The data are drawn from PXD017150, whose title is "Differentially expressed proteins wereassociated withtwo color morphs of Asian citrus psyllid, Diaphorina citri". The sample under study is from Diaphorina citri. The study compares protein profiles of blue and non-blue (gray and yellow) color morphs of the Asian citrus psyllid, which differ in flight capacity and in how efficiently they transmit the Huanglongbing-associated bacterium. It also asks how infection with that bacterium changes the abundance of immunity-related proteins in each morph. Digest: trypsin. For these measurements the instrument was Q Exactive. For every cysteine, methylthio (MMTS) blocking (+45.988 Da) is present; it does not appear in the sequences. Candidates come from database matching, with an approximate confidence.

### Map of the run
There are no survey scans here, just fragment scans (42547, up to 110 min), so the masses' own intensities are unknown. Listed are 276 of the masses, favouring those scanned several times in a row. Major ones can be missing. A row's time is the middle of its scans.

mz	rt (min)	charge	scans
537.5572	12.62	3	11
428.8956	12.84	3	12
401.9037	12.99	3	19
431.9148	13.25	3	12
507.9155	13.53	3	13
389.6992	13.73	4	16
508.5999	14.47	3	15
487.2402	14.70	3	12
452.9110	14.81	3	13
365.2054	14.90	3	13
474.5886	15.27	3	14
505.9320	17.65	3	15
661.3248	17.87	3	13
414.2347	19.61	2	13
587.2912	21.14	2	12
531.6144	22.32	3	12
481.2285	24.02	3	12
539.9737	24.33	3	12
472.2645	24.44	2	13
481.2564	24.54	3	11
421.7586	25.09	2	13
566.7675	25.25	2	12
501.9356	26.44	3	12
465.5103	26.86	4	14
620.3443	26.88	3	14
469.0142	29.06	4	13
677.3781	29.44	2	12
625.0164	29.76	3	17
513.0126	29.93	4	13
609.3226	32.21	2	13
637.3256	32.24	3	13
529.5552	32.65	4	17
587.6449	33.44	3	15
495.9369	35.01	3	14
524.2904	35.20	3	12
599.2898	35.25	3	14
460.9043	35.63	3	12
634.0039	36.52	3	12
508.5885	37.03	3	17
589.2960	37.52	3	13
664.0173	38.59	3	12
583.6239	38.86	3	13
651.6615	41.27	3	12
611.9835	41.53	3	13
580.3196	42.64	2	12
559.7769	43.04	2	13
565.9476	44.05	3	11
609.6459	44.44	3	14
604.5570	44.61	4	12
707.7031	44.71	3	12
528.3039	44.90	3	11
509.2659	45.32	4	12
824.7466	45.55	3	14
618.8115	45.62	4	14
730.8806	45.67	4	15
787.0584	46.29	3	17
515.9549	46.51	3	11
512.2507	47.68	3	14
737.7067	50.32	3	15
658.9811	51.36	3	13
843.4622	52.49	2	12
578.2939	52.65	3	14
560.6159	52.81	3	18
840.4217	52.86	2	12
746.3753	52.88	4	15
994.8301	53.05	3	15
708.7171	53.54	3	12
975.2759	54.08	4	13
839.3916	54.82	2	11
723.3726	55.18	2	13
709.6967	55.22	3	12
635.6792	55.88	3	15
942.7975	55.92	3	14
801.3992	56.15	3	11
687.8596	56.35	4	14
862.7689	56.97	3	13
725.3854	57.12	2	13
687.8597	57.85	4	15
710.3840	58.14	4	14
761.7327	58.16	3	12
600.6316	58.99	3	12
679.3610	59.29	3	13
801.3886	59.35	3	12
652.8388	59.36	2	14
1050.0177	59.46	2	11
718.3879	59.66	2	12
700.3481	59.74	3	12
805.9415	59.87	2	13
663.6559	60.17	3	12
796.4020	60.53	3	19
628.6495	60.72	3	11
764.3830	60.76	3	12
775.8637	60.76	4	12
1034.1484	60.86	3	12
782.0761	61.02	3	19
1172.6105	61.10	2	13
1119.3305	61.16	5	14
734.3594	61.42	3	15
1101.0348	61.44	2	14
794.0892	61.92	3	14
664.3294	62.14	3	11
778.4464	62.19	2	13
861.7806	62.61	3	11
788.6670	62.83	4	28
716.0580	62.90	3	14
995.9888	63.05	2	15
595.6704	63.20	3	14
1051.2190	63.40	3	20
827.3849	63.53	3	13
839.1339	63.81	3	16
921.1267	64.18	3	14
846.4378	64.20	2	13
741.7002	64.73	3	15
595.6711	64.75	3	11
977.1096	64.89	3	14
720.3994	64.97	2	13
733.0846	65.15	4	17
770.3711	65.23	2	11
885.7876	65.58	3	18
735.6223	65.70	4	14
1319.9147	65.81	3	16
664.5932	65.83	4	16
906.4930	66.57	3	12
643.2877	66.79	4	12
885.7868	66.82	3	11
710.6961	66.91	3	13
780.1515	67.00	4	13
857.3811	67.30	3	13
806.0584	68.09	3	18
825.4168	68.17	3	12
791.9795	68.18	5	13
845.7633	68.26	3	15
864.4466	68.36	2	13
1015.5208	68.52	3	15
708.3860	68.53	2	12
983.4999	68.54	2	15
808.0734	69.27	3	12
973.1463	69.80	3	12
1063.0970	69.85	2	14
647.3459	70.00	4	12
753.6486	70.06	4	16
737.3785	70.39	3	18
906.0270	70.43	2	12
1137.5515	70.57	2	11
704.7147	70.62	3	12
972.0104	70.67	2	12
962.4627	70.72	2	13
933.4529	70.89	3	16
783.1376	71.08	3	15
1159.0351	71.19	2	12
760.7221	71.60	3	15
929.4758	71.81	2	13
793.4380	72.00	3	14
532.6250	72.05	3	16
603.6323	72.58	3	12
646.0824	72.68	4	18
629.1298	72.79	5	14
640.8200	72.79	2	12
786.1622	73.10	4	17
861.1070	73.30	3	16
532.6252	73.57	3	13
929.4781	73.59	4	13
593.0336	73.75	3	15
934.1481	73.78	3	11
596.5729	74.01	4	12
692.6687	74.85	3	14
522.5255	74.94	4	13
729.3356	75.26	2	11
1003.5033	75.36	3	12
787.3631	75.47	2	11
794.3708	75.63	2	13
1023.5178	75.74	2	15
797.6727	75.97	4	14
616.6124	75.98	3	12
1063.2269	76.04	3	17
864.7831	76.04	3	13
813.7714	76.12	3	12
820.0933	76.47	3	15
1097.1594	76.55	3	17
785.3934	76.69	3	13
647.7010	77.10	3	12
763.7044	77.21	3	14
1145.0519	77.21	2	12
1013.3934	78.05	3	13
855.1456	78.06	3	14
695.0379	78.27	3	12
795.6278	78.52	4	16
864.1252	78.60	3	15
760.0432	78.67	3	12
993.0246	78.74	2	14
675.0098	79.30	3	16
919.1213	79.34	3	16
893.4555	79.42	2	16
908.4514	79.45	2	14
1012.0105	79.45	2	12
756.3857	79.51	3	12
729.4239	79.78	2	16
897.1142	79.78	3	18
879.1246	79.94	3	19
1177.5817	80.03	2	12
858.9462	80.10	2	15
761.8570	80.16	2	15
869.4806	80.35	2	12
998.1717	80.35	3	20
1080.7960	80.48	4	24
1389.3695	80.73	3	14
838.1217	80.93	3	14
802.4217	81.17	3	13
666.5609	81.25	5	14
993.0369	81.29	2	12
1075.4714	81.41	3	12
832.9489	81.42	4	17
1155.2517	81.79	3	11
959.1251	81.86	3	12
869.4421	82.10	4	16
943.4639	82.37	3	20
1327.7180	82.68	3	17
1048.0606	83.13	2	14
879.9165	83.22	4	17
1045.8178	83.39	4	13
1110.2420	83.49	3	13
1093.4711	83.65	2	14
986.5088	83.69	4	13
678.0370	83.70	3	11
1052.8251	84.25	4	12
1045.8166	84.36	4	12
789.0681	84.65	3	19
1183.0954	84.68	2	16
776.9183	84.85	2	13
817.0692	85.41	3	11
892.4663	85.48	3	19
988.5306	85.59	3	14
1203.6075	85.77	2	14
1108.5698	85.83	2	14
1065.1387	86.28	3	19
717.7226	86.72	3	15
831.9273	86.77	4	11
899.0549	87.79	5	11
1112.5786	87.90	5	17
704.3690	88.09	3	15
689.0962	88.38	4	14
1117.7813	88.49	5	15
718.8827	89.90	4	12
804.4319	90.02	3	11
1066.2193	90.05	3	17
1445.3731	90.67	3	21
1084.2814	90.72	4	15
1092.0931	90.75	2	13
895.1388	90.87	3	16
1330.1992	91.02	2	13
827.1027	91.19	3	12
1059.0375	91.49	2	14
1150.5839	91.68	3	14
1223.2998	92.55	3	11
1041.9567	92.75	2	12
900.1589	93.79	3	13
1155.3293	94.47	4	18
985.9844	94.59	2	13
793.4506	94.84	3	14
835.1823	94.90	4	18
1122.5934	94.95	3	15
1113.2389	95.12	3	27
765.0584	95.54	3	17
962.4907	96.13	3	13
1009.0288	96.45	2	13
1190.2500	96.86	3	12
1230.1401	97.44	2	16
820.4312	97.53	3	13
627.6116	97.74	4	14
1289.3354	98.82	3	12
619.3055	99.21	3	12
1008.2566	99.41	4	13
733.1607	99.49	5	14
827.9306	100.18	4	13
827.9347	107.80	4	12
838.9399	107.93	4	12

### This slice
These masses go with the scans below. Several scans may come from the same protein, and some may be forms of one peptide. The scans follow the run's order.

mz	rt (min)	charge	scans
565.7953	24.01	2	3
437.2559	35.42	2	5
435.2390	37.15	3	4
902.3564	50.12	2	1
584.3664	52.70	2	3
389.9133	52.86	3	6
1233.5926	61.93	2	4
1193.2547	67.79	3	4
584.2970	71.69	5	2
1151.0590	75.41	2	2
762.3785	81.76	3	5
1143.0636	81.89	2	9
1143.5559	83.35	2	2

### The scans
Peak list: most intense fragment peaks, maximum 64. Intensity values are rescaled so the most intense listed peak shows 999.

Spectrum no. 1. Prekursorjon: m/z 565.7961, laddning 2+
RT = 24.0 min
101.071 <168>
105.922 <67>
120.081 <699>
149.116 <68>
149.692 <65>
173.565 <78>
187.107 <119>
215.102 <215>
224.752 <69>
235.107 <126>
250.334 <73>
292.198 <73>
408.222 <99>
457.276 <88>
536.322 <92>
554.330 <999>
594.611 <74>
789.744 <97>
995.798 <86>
Assignment: VDFSQPPAAAK, fairly high, 90%
Protein: Serpin-Z1C isoform X11 (LOC103518206, A0A1S3DHG4)
Peak annotations: 101.071 immonium Q | 120.081 immonium F | 187.107 a2 | 215.102 b2 | 235.107 FS internal | 408.222 PPAAA internal | 457.276 y5 | 554.330 y6

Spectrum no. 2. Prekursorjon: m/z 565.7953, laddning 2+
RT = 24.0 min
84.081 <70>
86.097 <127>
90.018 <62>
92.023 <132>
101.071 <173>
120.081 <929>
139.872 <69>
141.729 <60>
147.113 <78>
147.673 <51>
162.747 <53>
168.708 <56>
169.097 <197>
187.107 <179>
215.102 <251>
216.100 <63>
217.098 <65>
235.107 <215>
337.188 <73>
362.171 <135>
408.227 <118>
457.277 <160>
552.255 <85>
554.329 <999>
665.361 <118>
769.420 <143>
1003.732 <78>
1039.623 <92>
The same precursor as scan 1 and at about the same time. Recurring here: that scan's b2, y5 and y6.
Assignment: VDFSQPPAAAK, high, 99%
Protein: Serpin-Z1C isoform X11 (LOC103518206, A0A1S3DHG4)
Peak annotations: 84.081 immonium K-NH3 | 101.071 immonium Q | 120.081 immonium F | 147.113 y1 | 169.097 PA internal | 187.107 a2 | 215.102 b2 | 217.098 FS-H2O internal | 235.107 FS internal | 337.188 PPAA internal | 362.171 b3 | 457.277 y5 | 554.329 y6 | 665.361 y7-NH3 | 769.420 y8

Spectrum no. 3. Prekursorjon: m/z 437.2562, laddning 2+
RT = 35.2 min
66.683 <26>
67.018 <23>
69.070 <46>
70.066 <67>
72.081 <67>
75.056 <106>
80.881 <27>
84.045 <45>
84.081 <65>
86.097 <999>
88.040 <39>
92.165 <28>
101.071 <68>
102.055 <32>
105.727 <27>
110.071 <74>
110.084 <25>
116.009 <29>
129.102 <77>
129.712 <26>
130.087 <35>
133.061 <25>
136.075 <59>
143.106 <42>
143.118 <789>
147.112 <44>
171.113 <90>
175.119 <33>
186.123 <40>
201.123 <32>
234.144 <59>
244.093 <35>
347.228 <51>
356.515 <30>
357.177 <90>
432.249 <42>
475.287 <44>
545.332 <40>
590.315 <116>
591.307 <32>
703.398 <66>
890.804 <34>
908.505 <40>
Assignment: GIIDQLSK, high, 99%
Protein: Serpin-Z1C isoform X11 (LOC103518206, A0A1S3DHG4)
Peak annotations: 84.045 immonium Q-NH3 | 84.081 immonium K-NH3 | 86.097 immonium L/I | 88.040 immonium D | 101.071 immonium Q | 129.102 y1-H2O | 130.087 y1-NH3 | 143.118 a2 | 147.112 y1 | 171.113 b2 | 201.123 LS internal | 234.144 y2 | 244.093 DQ internal | 347.228 y3 | 357.177 IDQ internal | 475.287 y4 | 590.315 y5 | 703.398 y6

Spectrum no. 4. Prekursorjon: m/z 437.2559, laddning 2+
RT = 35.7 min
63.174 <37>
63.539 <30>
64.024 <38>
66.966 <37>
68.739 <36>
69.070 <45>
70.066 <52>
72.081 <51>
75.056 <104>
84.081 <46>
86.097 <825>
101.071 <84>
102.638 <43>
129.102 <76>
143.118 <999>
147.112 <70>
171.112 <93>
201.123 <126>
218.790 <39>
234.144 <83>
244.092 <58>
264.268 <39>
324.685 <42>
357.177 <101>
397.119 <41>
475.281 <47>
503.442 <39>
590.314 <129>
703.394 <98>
Same precursor as scan 3. Shared peaks include that scan's b2, y1, y2, y4, y5 and y6.
Assignment: GIIDQLSK, high, 99%
Protein: Serpin-Z1C isoform X11 (LOC103518206, A0A1S3DHG4)
Peak annotations: 84.081 immonium K-NH3 | 86.097 immonium L/I | 101.071 immonium Q | 129.102 y1-H2O | 143.118 a2 | 147.112 y1 | 171.112 b2 | 201.123 LS internal | 234.144 y2 | 244.092 DQ internal | 357.177 IDQ internal | 475.281 y4 | 590.314 y5 | 703.394 y6

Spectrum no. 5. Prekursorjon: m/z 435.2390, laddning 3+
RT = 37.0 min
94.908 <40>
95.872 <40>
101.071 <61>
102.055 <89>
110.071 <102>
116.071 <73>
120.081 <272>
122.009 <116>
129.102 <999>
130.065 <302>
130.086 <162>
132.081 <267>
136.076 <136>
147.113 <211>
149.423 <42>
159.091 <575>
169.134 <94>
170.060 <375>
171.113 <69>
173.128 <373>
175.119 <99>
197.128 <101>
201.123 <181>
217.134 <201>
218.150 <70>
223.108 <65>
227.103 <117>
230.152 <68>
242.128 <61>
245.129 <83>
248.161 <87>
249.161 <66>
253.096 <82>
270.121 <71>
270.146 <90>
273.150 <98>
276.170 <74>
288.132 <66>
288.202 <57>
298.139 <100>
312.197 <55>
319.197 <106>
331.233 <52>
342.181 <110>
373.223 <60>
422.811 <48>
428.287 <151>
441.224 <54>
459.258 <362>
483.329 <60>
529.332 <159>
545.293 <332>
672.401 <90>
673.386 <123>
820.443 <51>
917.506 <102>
Assignment: WTVPFKPEATK, high, 99%
Protein: Serpin-Z1C isoform X11 (LOC103518206, A0A1S3DHG4)
Peak annotations: 102.055 immonium E | 116.071 y2-NH3²⁺ | 120.081 immonium F | 129.102 y1-H2O | 130.086 y1-NH3 | 147.113 y1 | 159.091 immonium W | 230.152 y2-H2O | 248.161 y2 | 270.121 b2-H2O | 273.150 y5²⁺ | 288.132 b2 | 298.139 PEA internal | 319.197 y3 | 373.223 PFK internal | 459.258 y8²⁺ | 545.293 y5 | 673.386 y6 | 917.506 y8

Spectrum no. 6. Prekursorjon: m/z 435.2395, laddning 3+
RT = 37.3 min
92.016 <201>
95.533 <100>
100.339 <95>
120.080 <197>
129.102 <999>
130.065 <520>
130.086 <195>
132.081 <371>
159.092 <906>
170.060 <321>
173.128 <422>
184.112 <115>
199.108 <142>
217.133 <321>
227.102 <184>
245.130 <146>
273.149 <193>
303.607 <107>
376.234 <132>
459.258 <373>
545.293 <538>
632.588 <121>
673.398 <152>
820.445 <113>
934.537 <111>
Same precursor as scan 5 and at about the same time. Recurring here: that scan's y5, y5²⁺ and y8²⁺.
Assignment: WTVPFKPEATK, fairly high, 90%
Protein: Serpin-Z1C isoform X11 (LOC103518206, A0A1S3DHG4)
Peak annotations: 120.080 immonium F | 129.102 y1-H2O | 130.086 y1-NH3 | 159.092 immonium W | 273.149 y5²⁺ | 459.258 y8²⁺ | 545.293 y5 | 820.445 y7

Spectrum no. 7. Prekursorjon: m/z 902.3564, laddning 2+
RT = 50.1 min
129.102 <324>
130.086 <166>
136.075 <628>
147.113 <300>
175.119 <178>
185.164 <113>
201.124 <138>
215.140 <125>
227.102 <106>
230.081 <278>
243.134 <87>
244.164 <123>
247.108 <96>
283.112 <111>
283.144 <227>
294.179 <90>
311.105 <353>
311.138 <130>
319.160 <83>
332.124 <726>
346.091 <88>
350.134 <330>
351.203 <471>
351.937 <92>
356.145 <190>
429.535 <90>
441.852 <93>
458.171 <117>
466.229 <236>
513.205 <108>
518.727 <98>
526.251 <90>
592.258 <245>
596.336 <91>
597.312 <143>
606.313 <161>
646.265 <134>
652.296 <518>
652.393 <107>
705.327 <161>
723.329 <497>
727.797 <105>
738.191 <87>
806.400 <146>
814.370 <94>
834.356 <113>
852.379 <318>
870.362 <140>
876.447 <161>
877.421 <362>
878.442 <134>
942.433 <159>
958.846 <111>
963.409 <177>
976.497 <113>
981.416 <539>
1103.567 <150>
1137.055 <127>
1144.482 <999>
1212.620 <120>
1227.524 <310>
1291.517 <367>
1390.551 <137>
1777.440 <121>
Assignment: DSFYM(ox)YEEAGEDGFK, high, 99%
Protein: Serpin-Z1C isoform X11 (LOC103518206, A0A1S3DHG4)
Peak annotations: 129.102 y1-H2O | 130.086 y1-NH3 | 136.075 immonium Y | 147.113 y1 | 283.112 YM(ox)-CO internal | 283.144 FY-CO internal | 294.179 y2 | 311.105 YM(ox) internal | 311.138 FY internal | 332.124 b3-H2O | 350.134 b3 | 351.203 y3 | 458.171 FYM(ox) internal | 466.229 y4 | 513.205 b4 | 646.265 y11²⁺ | 652.296 y6 | 705.327 y7-H2O | 723.329 y7 | 727.797 y12²⁺ | 834.356 y8-H2O | 852.379 y8 | 870.362 prec-CH4SO²⁺ | 963.409 y9-H2O | 981.416 y9 | 1144.482 y10 | 1227.524 y11-CH4SO | 1291.517 y11

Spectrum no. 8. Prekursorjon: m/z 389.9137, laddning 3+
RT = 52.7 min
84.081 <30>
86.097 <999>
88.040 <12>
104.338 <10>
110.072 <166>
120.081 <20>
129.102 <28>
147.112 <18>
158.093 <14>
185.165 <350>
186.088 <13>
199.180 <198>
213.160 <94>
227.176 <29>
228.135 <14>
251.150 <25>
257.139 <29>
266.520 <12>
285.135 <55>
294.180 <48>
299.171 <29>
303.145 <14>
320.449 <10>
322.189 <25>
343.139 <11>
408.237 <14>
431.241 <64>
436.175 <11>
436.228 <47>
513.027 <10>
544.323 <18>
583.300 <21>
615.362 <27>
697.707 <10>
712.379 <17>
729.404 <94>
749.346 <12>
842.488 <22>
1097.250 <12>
Assignment: LVLINAIHFK, high, 99%
Protein: Serpin-Z1C isoform X11 (LOC103518206, A0A1S3DHG4)
Peak annotations: 84.081 immonium K-NH3 | 86.097 immonium L/I | 110.072 immonium H | 120.081 immonium F | 129.102 y1-H2O | 147.112 y1 | 158.093 NA-CO internal | 185.165 a2 | 186.088 NA internal | 199.180 LI-CO internal | 213.160 b2 | 227.176 LI internal | 228.135 IN internal | 251.150 IH internal | 257.139 HF-CO internal | 285.135 HF internal | 294.180 y2 | 299.171 INA internal | 322.189 AIH internal | 431.241 y3 | 436.228 NAIH internal | 544.323 y4 | 615.362 y5 | 712.379 y6-NH3 | 729.404 y6 | 842.488 y7

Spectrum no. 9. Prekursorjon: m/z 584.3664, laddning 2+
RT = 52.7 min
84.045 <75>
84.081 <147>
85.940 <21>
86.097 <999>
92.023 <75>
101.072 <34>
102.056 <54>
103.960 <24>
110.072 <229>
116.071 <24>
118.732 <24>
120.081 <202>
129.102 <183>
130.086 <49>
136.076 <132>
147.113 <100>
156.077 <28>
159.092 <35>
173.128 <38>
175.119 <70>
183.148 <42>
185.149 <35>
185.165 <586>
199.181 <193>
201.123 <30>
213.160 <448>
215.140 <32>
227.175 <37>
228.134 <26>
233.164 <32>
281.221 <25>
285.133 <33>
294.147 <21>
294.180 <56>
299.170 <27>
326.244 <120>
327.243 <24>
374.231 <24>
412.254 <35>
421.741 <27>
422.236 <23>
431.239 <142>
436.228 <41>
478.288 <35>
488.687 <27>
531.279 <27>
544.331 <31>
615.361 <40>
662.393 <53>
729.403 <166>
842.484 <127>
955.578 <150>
Same neutral mass as scan 8, in a different charge state and at about the same time. The peaks in common include that scan's b2, y1, y2, y3, y4, y5, y6 and y7.
Assignment: LVLINAIHFK, high, 99%
Protein: Serpin-Z1C isoform X11 (LOC103518206, A0A1S3DHG4)
Peak annotations: 84.081 immonium K-NH3 | 86.097 immonium L/I | 110.072 immonium H | 120.081 immonium F | 129.102 y1-H2O | 130.086 y1-NH3 | 147.113 y1 | 185.165 a2 | 199.181 LI-CO internal | 213.160 b2 | 227.175 LI internal | 228.134 IN internal | 285.133 HF internal | 294.180 y2 | 299.170 INA internal | 326.244 b3 | 412.254 LINA internal | 421.741 y7²⁺ | 431.239 y3 | 436.228 NAIH internal | 478.288 y8²⁺ | 544.331 y4 | 615.361 y5 | 729.403 y6 | 842.484 y7 | 955.578 y8

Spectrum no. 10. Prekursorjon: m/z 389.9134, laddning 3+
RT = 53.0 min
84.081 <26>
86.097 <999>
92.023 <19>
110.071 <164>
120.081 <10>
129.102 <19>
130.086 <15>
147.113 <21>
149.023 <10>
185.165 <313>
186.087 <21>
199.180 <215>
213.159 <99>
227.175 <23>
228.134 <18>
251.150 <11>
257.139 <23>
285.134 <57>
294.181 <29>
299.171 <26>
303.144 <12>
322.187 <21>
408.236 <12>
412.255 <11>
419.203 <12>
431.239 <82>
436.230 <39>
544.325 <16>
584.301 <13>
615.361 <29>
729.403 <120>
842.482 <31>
The same neutral mass as scan 9, at another charge and at about the same time. The peaks in common include scan 9's b2, y1, y2, y3, y4, y5, y6 and y7.
Assignment: LVLINAIHFK, high, 99%
Protein: Serpin-Z1C isoform X11 (LOC103518206, A0A1S3DHG4)
Peak annotations: 84.081 immonium K-NH3 | 86.097 immonium L/I | 110.071 immonium H | 120.081 immonium F | 129.102 y1-H2O | 130.086 y1-NH3 | 147.113 y1 | 185.165 a2 | 186.087 NA internal | 199.180 LI-CO internal | 213.159 b2 | 227.175 LI internal | 228.134 IN internal | 251.150 IH internal | 257.139 HF-CO internal | 285.134 HF internal | 294.181 y2 | 299.171 INA internal | 322.187 AIH internal | 412.255 LINA internal | 431.239 y3 | 436.230 NAIH internal | 544.325 y4 | 615.361 y5 | 729.403 y6 | 842.482 y7

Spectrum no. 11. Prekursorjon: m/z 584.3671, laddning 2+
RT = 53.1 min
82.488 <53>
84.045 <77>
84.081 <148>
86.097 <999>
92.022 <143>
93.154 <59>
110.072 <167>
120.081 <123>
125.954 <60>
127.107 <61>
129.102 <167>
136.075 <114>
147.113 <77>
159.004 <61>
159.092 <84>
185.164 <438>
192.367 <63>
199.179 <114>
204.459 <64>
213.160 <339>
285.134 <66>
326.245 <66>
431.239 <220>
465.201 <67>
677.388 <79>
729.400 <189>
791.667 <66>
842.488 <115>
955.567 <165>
The same neutral mass as scan 8, at another charge and at about the same time. The peaks in common include that scan's b2, y1, y3, y6 and y7.
Assignment: LVLINAIHFK, high, 99%
Protein: Serpin-Z1C isoform X11 (LOC103518206, A0A1S3DHG4)
Peak annotations: 84.081 immonium K-NH3 | 86.097 immonium L/I | 110.072 immonium H | 120.081 immonium F | 129.102 y1-H2O | 147.113 y1 | 185.164 a2 | 213.160 b2 | 285.134 HF internal | 326.245 b3 | 431.239 y3 | 729.400 y6 | 842.488 y7 | 955.567 y8

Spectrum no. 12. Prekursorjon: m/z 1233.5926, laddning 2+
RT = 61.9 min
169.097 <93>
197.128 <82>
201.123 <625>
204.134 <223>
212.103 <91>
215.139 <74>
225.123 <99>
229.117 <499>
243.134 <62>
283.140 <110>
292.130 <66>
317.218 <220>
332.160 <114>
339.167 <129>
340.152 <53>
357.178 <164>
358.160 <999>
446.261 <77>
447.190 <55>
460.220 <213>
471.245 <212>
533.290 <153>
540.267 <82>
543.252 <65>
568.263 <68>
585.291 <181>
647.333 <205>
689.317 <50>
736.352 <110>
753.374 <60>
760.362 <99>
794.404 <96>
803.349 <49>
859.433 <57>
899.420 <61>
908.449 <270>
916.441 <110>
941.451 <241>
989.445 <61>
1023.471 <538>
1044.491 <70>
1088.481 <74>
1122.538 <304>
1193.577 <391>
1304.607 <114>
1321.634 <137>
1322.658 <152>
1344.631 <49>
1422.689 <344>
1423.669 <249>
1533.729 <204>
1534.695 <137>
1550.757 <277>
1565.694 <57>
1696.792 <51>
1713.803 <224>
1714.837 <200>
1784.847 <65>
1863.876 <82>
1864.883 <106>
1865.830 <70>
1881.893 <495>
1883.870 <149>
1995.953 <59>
Assignment: DIELNPAYQTQAVDNFNSELGK, high, 99%
Protein: Serpin-Z1C isoform X11 (LOC103518206, A0A1S3DHG4)
Peak annotations: 169.097 PA internal | 201.123 a2 | 204.134 y2 | 212.103 NP internal | 215.139 IE-CO internal | 225.123 IE-H2O internal | 229.117 b2 | 243.134 IE internal | 283.140 NPA internal | 292.130 YQ internal | 317.218 y3 | 332.160 PAY internal | 339.167 ELN-H2O internal | 340.152 b3-H2O | 357.178 ELN internal | 358.160 b3 | 446.261 y4 | 460.220 PAYQ internal | 471.245 b4 | 533.290 y5 | 568.263 b5-NH3 | 585.291 b5 | 647.333 y6 | 736.352 b7-NH3 | 753.374 b7 | 794.404 y7 | 899.420 b8-NH3 | 908.449 y8 | 916.441 b8 | 941.451 y17²⁺ | 1023.471 y9 | 1044.491 b9 | 1122.538 y10 | 1193.577 y11 | 1304.607 y12-NH3 | 1321.634 y12 | 1344.631 b12 | 1422.689 y13 | 1533.729 y14-NH3 | 1550.757 y14 | 1696.792 y15-NH3 | 1713.803 y15 | 1784.847 y16 | 1863.876 y17-H2O | 1864.883 y17-NH3 | 1881.893 y17 | 1995.953 y18

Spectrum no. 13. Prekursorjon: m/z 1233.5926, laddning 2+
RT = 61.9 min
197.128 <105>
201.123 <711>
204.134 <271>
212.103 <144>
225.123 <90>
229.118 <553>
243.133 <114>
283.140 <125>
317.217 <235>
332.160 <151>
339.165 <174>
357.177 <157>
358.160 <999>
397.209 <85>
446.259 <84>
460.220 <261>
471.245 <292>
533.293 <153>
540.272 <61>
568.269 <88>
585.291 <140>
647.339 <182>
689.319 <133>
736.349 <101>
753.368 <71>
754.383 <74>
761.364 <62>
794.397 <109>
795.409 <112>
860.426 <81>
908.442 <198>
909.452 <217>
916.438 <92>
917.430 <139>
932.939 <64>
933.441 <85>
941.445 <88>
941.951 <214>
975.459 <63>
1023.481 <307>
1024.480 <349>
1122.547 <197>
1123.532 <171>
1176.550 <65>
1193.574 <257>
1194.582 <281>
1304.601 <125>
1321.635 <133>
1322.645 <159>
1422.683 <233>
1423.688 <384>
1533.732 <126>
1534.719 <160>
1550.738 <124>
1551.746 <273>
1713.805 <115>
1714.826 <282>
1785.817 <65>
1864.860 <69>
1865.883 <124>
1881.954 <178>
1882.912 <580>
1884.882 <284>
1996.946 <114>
Same precursor as scan 12 and at about the same time. Shared peaks include scan 12's y9, y10, y11, y12, y13, y14, y15 and y17²⁺.
Assignment: DIELNPAYQTQAVDNFNSELGK, high, 99%
Protein: Serpin-Z1C isoform X11 (LOC103518206, A0A1S3DHG4)
Peak annotations: 201.123 a2 | 204.134 y2 | 212.103 NP internal | 225.123 IE-H2O internal | 229.118 b2 | 243.133 IE internal | 283.140 NPA internal | 317.217 y3 | 332.160 PAY internal | 339.165 ELN-H2O internal | 357.177 ELN internal | 358.160 b3 | 446.259 y4 | 460.220 PAYQ internal | 471.245 b4 | 533.293 y5 | 585.291 b5 | 647.339 y6 | 689.319 PAYQTQ internal | 736.349 b7-NH3 | 753.368 b7 | 794.397 y7 | 908.442 y8 | 909.452 y8 M+1 | 916.438 b8 | 932.939 y17-NH3²⁺ | 933.441 y17-NH3²⁺ M+1 | 941.445 y17²⁺ | 1023.481 y9 | 1024.480 y9 M+1 | 1122.547 y10 | 1176.550 y11-NH3 | 1193.574 y11 | 1194.582 y11 M+1 | 1304.601 y12-NH3 | 1321.635 y12 | 1322.645 y12 M+1 | 1422.683 y13 | 1423.688 y13 M+1 | 1533.732 y14-NH3 | 1550.738 y14 | 1713.805 y15 | 1864.860 y17-NH3

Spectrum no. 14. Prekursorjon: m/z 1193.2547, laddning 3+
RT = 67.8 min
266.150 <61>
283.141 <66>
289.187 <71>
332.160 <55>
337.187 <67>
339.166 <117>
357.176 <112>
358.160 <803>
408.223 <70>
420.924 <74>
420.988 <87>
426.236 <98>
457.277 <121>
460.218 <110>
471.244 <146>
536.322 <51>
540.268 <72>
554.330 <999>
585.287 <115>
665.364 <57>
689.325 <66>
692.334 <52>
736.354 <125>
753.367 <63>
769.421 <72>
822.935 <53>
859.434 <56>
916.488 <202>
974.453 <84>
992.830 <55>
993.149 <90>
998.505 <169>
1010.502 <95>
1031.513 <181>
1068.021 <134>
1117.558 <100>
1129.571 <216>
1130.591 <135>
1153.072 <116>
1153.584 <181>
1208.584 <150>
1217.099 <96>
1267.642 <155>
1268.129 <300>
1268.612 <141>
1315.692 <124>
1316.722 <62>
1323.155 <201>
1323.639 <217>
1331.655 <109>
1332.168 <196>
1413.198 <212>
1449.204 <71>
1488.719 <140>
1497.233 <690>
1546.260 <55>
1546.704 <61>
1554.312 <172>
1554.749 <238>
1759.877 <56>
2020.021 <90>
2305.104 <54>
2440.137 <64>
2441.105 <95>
Against scan 12, this peptide measures about 1111.57 Da heavier. Shared peaks include that scan's b3, b4, b5 and b7. Moved by the same mass, divided by the ion's charge: scan 12's y2 to 1315.692 (y13 here), y8 to 2020.021 (y19 here), y17²⁺ to 1497.233 (y28²⁺ here).
Assignment: DIELNPAYQTQAVDNFNSELGKVDFSQPPAAAK, high, 99%
Protein: Serpin-Z1C isoform X11 (LOC103518206, A0A1S3DHG4)
Peak annotations: 266.150 PPA internal | 283.141 NPA internal | 289.187 y3 | 332.160 PAY internal | 337.187 PPAA internal | 339.166 ELN-H2O internal | 357.176 ELN internal | 358.160 b3 | 408.223 PPAAA internal | 457.277 y5 | 460.218 PAYQ internal | 471.244 b4 | 554.330 y6 | 585.287 b5 | 665.364 y7-NH3 | 689.325 PAYQTQ internal | 736.354 b7-NH3 | 753.367 b7 | 769.421 y8 | 822.935 y16²⁺ | 916.488 y9 | 1010.502 y19²⁺ | 1031.513 y10 | 1068.021 y20²⁺ | 1117.558 y21²⁺ | 1130.591 y11 | 1153.072 y22²⁺ | 1153.584 y22²⁺ M+1 | 1208.584 y23-NH3²⁺ | 1217.099 y23²⁺ | 1267.642 y24²⁺ | 1315.692 y13 | 1323.155 y25-NH3²⁺ | 1331.655 b24²⁺ | 1332.168 b24²⁺ M+1 | 1413.198 y26²⁺ | 1488.719 y28-NH3²⁺ | 1497.233 y28²⁺ | 2020.021 y19

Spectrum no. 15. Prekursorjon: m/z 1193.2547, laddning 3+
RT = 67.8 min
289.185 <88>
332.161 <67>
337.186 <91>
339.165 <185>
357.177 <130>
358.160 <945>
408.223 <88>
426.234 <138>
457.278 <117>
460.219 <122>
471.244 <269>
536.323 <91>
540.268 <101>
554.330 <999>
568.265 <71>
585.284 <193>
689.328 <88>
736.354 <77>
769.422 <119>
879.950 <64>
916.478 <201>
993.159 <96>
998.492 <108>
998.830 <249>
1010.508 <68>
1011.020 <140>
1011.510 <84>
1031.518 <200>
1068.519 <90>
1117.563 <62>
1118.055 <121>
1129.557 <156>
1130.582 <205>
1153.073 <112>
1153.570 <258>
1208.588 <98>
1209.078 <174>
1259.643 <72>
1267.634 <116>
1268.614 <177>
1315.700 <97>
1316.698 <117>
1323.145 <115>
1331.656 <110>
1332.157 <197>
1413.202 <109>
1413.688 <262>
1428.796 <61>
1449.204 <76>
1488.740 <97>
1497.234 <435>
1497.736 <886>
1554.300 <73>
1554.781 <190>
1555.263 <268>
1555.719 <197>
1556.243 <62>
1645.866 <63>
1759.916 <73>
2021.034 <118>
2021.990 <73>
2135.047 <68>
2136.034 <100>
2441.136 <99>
Same precursor as scan 14 and at about the same time. Shared peaks include scan 14's y11, y13, y19²⁺, y21²⁺, y22²⁺, y24²⁺, y26²⁺ and y28²⁺.
Assignment: DIELNPAYQTQAVDNFNSELGKVDFSQPPAAAK, high, 99%
Protein: Serpin-Z1C isoform X11 (LOC103518206, A0A1S3DHG4)
Peak annotations: 289.185 y3 | 332.161 PAY internal | 337.186 PPAA internal | 339.165 ELN-H2O internal | 357.177 ELN internal | 358.160 b3 | 408.223 PPAAA internal | 457.278 y5 | 460.219 PAYQ internal | 471.244 b4 | 554.330 y6 | 568.265 b5-NH3 | 585.284 b5 | 689.328 PAYQTQ internal | 736.354 b7-NH3 | 769.422 y8 | 879.950 y17²⁺ | 916.478 y9 | 1010.508 y19²⁺ | 1031.518 y10 | 1117.563 y21²⁺ | 1118.055 y21²⁺ M+1 | 1130.582 y11 | 1153.073 y22²⁺ | 1153.570 y22²⁺ M+1 | 1208.588 y23-NH3²⁺ | 1267.634 y24²⁺ | 1315.700 y13 | 1316.698 y13 M+1 | 1323.145 b24-NH3²⁺ | 1331.656 b24²⁺ | 1332.157 b24²⁺ M+1 | 1413.202 y26²⁺ | 1428.796 y14 | 1488.740 y28-NH3²⁺ | 1497.234 y28²⁺ | 1497.736 y28²⁺ M+1 | 2135.047 y20 | 2136.034 y20 M+1

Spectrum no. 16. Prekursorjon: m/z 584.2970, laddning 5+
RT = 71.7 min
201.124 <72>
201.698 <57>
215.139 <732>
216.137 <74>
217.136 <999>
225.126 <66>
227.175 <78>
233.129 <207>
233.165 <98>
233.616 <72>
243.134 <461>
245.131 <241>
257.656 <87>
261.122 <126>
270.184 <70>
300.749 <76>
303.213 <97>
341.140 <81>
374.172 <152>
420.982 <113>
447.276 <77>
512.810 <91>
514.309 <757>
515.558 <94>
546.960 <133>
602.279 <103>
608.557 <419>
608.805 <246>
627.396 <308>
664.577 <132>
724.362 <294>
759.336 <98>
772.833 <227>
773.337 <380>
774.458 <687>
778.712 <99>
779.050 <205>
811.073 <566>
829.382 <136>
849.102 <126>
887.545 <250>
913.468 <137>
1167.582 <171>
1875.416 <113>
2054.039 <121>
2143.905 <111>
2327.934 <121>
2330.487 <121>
Assignment: MLELPYGSKDEQHFSMHIFLPNKR, fairly high, 90%
Protein: Serpin-Z1C isoform X11 (LOC103518206, A0A1S3DHG4)
Peak annotations: 215.139 LE-CO internal | 217.136 a2 | 233.129 PY-CO internal | 243.134 LE internal | 245.131 b2 | 257.656 y4²⁺ | 261.122 PY internal | 303.213 y2 | 374.172 b3 | 512.810 y8²⁺ | 514.309 y4 | 627.396 y5 | 724.362 y18³⁺ | 774.458 y6 | 778.712 y19³⁺ | 779.050 y19³⁺ M+1 | 811.073 y20³⁺ | 829.382 b14-H2O²⁺ | 887.545 y7 | 1167.582 y19²⁺

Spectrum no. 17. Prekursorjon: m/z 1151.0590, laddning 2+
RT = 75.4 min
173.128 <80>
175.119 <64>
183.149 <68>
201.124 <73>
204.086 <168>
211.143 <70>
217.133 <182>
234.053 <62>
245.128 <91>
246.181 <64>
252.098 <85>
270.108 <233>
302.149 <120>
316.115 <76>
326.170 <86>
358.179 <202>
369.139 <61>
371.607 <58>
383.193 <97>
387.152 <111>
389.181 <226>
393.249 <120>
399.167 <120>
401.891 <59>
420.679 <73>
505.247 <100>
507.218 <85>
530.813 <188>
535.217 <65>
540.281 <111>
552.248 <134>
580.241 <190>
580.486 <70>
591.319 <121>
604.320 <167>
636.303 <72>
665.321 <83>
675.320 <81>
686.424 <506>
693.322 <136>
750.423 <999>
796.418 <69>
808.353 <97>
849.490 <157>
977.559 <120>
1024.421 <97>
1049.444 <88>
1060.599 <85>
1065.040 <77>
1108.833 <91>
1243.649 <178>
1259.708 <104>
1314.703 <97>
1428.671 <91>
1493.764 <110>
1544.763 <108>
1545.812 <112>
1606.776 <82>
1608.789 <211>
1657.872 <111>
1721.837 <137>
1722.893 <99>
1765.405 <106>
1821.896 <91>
Assignment: DGPFYLDDTNSVQVPLM(ox)FVK, high, 99%
Protein: Serpin-Z1C isoform X11 (LOC103518206, A0A1S3DHG4)
Peak annotations: 246.181 y2 | 252.098 b3-H2O | 270.108 b3 | 302.149 GPF internal | 358.179 PLM(ox) internal | 393.249 y3 | 399.167 b4-H2O | 505.247 PLM(ox)F internal | 540.281 y4 | 552.248 a5 | 580.241 b5 | 604.320 PLM(ox)FV internal | 636.303 PFYLD internal | 675.320 b6-H2O | 686.424 y6-CH4SO | 693.322 b6 | 750.423 y6 | 808.353 b7 | 849.490 y7 | 977.559 y8 | 1024.421 b9 | 1065.040 y18²⁺ | 1493.764 y13 | 1608.789 y14 | 1657.872 y15-CH4SO

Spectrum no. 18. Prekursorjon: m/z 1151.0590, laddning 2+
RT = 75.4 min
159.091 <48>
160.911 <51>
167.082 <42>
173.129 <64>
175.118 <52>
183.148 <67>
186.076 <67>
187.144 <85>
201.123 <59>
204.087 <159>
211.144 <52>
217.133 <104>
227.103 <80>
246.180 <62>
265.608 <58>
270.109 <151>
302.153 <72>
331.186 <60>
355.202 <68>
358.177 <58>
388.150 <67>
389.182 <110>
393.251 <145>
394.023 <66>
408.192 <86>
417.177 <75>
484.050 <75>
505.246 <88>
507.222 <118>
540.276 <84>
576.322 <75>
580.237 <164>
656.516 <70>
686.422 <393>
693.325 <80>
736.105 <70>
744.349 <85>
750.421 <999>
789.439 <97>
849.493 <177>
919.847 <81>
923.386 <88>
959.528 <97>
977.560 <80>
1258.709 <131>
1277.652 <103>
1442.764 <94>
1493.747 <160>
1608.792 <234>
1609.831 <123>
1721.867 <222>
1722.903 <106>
The same precursor as scan 17 and at about the same time. The peaks in common include that scan's y2, y3, y4, y6, y7, y8, y13 and y14.
Assignment: DGPFYLDDTNSVQVPLM(ox)FVK, high, 99%
Protein: Serpin-Z1C isoform X11 (LOC103518206, A0A1S3DHG4)
Peak annotations: 183.148 PL-CO internal | 211.144 PL internal | 246.180 y2 | 270.109 b3 | 358.177 PLM(ox) internal | 389.182 a4 | 393.251 y3 | 408.192 PFY internal | 417.177 b4 | 505.246 PLM(ox)F internal | 540.276 y4 | 580.237 b5 | 686.422 y6-CH4SO | 693.325 b6 | 750.421 y6 | 849.493 y7 | 923.386 b8 | 977.560 y8 | 1493.747 y13 | 1608.792 y14 | 1721.867 y15

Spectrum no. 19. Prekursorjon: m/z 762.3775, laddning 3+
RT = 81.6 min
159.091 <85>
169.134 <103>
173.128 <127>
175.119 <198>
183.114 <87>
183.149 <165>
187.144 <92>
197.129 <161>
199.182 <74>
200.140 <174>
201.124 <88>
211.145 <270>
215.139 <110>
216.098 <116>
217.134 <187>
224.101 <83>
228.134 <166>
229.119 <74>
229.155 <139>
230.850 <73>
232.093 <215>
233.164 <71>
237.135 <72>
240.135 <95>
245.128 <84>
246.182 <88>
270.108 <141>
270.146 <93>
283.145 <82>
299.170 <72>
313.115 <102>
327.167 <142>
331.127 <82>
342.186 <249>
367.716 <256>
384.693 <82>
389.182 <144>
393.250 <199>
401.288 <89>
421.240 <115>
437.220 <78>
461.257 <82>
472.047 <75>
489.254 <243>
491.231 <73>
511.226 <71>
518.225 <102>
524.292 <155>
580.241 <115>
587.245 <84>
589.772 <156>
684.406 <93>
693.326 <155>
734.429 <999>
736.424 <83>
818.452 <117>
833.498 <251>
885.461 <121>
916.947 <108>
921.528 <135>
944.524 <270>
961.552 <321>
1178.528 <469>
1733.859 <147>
Compared with scan 17, the neutral mass is about 15.99 Da lighter. The peaks in common include that scan's b3, b5, b6, y2 and y3. Shifted by that mass: that scan's y4 to 524.292, y6 to 734.429, y7 to 833.498, y8 to 961.552.
Assignment: DGPFYLDDTNSVQVPLMFVK, fairly high, 90%
Protein: Serpin-Z1C isoform X11 (LOC103518206, A0A1S3DHG4)
Peak annotations: 197.129 y3²⁺ | 229.155 y2-NH3 | 246.182 y2 | 270.108 b3 | 313.115 DTN-H2O internal | 331.127 DTN internal | 342.186 PLM internal | 367.716 y6²⁺ | 393.250 y3 | 489.254 PLMF internal | 524.292 y4 | 580.241 b5 | 693.326 b6 | 734.429 y6 | 833.498 y7 | 944.524 y8-NH3 | 961.552 y8

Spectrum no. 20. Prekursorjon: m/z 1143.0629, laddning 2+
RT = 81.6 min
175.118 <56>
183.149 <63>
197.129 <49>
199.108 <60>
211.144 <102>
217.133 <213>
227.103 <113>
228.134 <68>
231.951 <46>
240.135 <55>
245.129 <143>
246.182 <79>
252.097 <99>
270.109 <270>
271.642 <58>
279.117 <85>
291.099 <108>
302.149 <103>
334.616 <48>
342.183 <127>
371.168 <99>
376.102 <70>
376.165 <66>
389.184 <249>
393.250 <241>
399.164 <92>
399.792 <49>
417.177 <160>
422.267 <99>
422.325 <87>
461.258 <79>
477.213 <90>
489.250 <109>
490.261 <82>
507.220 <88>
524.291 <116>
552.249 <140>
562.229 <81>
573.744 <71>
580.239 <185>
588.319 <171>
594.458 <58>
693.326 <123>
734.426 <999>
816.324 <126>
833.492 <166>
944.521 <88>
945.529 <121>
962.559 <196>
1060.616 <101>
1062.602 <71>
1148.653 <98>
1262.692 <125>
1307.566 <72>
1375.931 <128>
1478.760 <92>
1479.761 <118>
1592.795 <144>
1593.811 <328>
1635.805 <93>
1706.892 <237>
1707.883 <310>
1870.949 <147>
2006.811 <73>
Same neutral mass as scan 19, at another charge and at about the same time. Shared peaks include scan 19's b3, b5, b6, y2, y3, y4, y6 and y7.
Assignment: DGPFYLDDTNSVQVPLMFVK, high, 99%
Protein: Serpin-Z1C isoform X11 (LOC103518206, A0A1S3DHG4)
Peak annotations: 246.182 y2 | 252.097 b3-H2O | 270.109 b3 | 302.149 GPF internal | 342.183 PLM internal | 389.184 a4 | 393.250 y3 | 399.164 b4-H2O | 417.177 b4 | 489.250 PLMF internal | 524.291 y4 | 552.249 a5 | 562.229 b5-H2O | 580.239 b5 | 588.319 PLMFV internal | 693.326 b6 | 734.426 y6 | 833.492 y7 | 944.521 y8-NH3 | 1060.616 y9 | 1592.795 y14

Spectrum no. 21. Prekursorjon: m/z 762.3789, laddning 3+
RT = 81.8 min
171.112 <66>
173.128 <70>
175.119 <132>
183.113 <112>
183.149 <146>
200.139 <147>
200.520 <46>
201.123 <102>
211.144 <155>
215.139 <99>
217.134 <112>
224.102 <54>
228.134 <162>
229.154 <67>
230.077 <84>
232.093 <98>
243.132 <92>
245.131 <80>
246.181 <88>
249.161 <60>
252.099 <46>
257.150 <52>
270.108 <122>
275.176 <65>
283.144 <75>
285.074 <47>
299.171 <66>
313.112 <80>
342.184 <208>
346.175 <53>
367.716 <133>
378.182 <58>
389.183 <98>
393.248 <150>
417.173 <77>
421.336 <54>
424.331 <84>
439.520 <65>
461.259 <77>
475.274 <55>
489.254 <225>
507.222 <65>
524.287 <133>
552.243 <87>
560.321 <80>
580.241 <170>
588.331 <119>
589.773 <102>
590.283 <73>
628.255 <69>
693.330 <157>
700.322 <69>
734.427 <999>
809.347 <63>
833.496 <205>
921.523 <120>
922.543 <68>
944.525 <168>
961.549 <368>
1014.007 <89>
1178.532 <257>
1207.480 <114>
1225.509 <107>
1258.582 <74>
The same neutral mass as scan 20, at another charge and at about the same time. Recurring here: that scan's b4, b5, b6, y2, y3, y4, y6 and y7.
Assignment: DGPFYLDDTNSVQVPLMFVK, high, 99%
Protein: Serpin-Z1C isoform X11 (LOC103518206, A0A1S3DHG4)
Peak annotations: 183.149 PL-CO internal | 200.139 VQ-CO internal | 211.144 PL internal | 228.134 VQ internal | 229.154 y2-NH3 | 245.131 LM internal | 246.181 y2 | 252.099 b3-H2O | 270.108 b3 | 342.184 PLM internal | 367.716 y6²⁺ | 378.182 MFV internal | 389.183 a4 | 393.248 y3 | 417.173 b4 | 489.254 PLMF internal | 524.287 y4 | 552.243 a5 | 580.241 b5 | 693.330 b6 | 734.427 y6 | 833.496 y7 | 944.525 y8-NH3 | 961.549 y8 | 1207.480 b11-H2O | 1225.509 b11

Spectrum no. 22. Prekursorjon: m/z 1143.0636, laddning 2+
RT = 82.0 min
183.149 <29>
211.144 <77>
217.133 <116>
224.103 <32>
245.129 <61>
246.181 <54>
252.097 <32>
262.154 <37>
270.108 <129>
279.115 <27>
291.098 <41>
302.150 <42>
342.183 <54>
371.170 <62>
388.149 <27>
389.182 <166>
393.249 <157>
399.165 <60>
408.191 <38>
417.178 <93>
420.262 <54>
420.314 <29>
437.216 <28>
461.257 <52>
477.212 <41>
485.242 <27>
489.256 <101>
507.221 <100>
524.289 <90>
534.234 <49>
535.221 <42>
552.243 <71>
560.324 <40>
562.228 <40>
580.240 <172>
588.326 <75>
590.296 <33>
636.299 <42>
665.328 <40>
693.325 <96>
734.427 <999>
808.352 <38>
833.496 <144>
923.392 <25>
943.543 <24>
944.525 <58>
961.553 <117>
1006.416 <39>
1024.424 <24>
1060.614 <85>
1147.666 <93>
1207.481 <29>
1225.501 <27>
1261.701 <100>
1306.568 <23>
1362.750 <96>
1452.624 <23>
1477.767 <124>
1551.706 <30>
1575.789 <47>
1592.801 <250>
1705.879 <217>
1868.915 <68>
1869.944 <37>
Same precursor as scan 20 and at about the same time. The peaks in common include scan 20's b6, y2, y3, y4, y6, y7, y9 and y14.
Assignment: DGPFYLDDTNSVQVPLMFVK, high, 99%
Protein: Serpin-Z1C isoform X11 (LOC103518206, A0A1S3DHG4)
Peak annotations: 183.149 PL-CO internal | 211.144 PL internal | 217.133 PF-CO internal | 245.129 PF internal | 246.181 y2 | 252.097 b3-H2O | 270.108 b3 | 279.115 MF internal | 302.150 GPF internal | 342.183 PLM internal | 389.182 a4 | 393.249 y3 | 399.165 b4-H2O | 408.191 PFY internal | 417.178 b4 | 489.256 PLMF internal | 524.289 y4 | 552.243 a5 | 562.228 b5-H2O | 580.240 b5 | 636.299 PFYLD internal | 665.328 a6 | 693.325 b6 | 734.427 y6 | 808.352 b7 | 833.496 y7 | 944.525 y8-NH3 | 961.553 y8 | 1006.416 b9-H2O | 1024.424 b9 | 1060.614 y9 | 1147.666 y10 | 1207.481 b11-H2O | 1225.501 b11 | 1261.701 y11 | 1306.568 b12-H2O | 1362.750 y12 | 1452.624 b13 | 1477.767 y13 | 1551.706 b14 | 1575.789 y14-NH3 | 1592.801 y14 | 1705.879 y15

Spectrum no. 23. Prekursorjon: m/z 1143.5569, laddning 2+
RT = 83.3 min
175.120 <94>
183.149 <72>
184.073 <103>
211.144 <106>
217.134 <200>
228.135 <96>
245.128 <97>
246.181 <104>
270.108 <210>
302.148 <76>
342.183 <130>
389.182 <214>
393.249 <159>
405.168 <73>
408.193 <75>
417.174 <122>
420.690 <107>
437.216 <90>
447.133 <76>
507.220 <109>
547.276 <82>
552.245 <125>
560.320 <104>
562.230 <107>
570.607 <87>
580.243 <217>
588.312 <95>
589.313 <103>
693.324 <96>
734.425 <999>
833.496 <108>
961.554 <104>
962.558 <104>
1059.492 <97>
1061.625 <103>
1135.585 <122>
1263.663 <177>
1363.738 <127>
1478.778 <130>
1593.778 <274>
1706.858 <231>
Compared with scan 21, this peptide measures about 0.98 Da heavier. Shared peaks include that scan's b4, b5, b6, y2, y3, y6, y7 and y8.
Assignment: DGPFYLDDTN(deam)SVQVPLMFVK, fairly high, 90%
Protein: Serpin-Z1C isoform X11 (LOC103518206, A0A1S3DHG4)
Peak annotations: 183.149 PL-CO internal | 211.144 PL internal | 217.134 PF-CO internal | 228.135 VQ internal | 245.128 PF internal | 246.181 y2 | 270.108 b3 | 302.148 GPF internal | 342.183 PLM internal | 389.182 a4 | 393.249 y3 | 408.193 PFY internal | 417.174 b4 | 447.133 DDTN(deam) internal | 552.245 a5 | 562.230 b5-H2O | 580.243 b5 | 693.324 b6 | 734.425 y6 | 833.496 y7 | 961.554 y8 | 962.558 y8 M+1 | 1363.738 y12 | 1593.778 y14 | 1706.858 y15

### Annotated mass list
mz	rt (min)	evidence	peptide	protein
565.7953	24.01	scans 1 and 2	VDFSQPPAAAK	Serpin-Z1C isoform X11 (A0A1S3DHG4)
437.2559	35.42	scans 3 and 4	GIIDQLSK	Serpin-Z1C isoform X11 (A0A1S3DHG4)
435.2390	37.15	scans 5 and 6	WTVPFKPEATK	Serpin-Z1C isoform X11 (A0A1S3DHG4)
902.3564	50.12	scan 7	DSFYM(ox)YEEAGEDGFK	Serpin-Z1C isoform X11 (A0A1S3DHG4)
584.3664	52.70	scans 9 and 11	LVLINAIHFK	Serpin-Z1C isoform X11 (A0A1S3DHG4)
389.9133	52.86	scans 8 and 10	LVLINAIHFK	Serpin-Z1C isoform X11 (A0A1S3DHG4)
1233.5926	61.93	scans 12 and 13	DIELNPAYQTQAVDNFNSELGK	Serpin-Z1C isoform X11 (A0A1S3DHG4)
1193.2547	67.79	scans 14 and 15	DIELNPAYQTQAVDNFNSELGKVDFSQPPAAAK	Serpin-Z1C isoform X11 (A0A1S3DHG4)
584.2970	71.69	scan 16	MLELPYGSKDEQHFSMHIFLPNKR	Serpin-Z1C isoform X11 (A0A1S3DHG4)
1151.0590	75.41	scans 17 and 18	DGPFYLDDTNSVQVPLM(ox)FVK	Serpin-Z1C isoform X11 (A0A1S3DHG4)
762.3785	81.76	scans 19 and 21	DGPFYLDDTNSVQVPLMFVK	Serpin-Z1C isoform X11 (A0A1S3DHG4)
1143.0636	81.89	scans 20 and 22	DGPFYLDDTNSVQVPLMFVK	Serpin-Z1C isoform X11 (A0A1S3DHG4)
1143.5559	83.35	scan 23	DGPFYLDDTN(deam)SVQVPLMFVK	Serpin-Z1C isoform X11 (A0A1S3DHG4)

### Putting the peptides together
- Scans 1, 2, 3, 4, 5, 6, 7, 8, 9, 10, 11, 12, 13, 14, 15, 16, 17, 18, 19, 20, 21, 22 and 23: 9 peptides of Serpin-Z1C isoform X11 (LOC103518206, A0A1S3DHG4). These scans cover residues 57-64, 79-111, 140-149 and 152-221 of its 365 residues.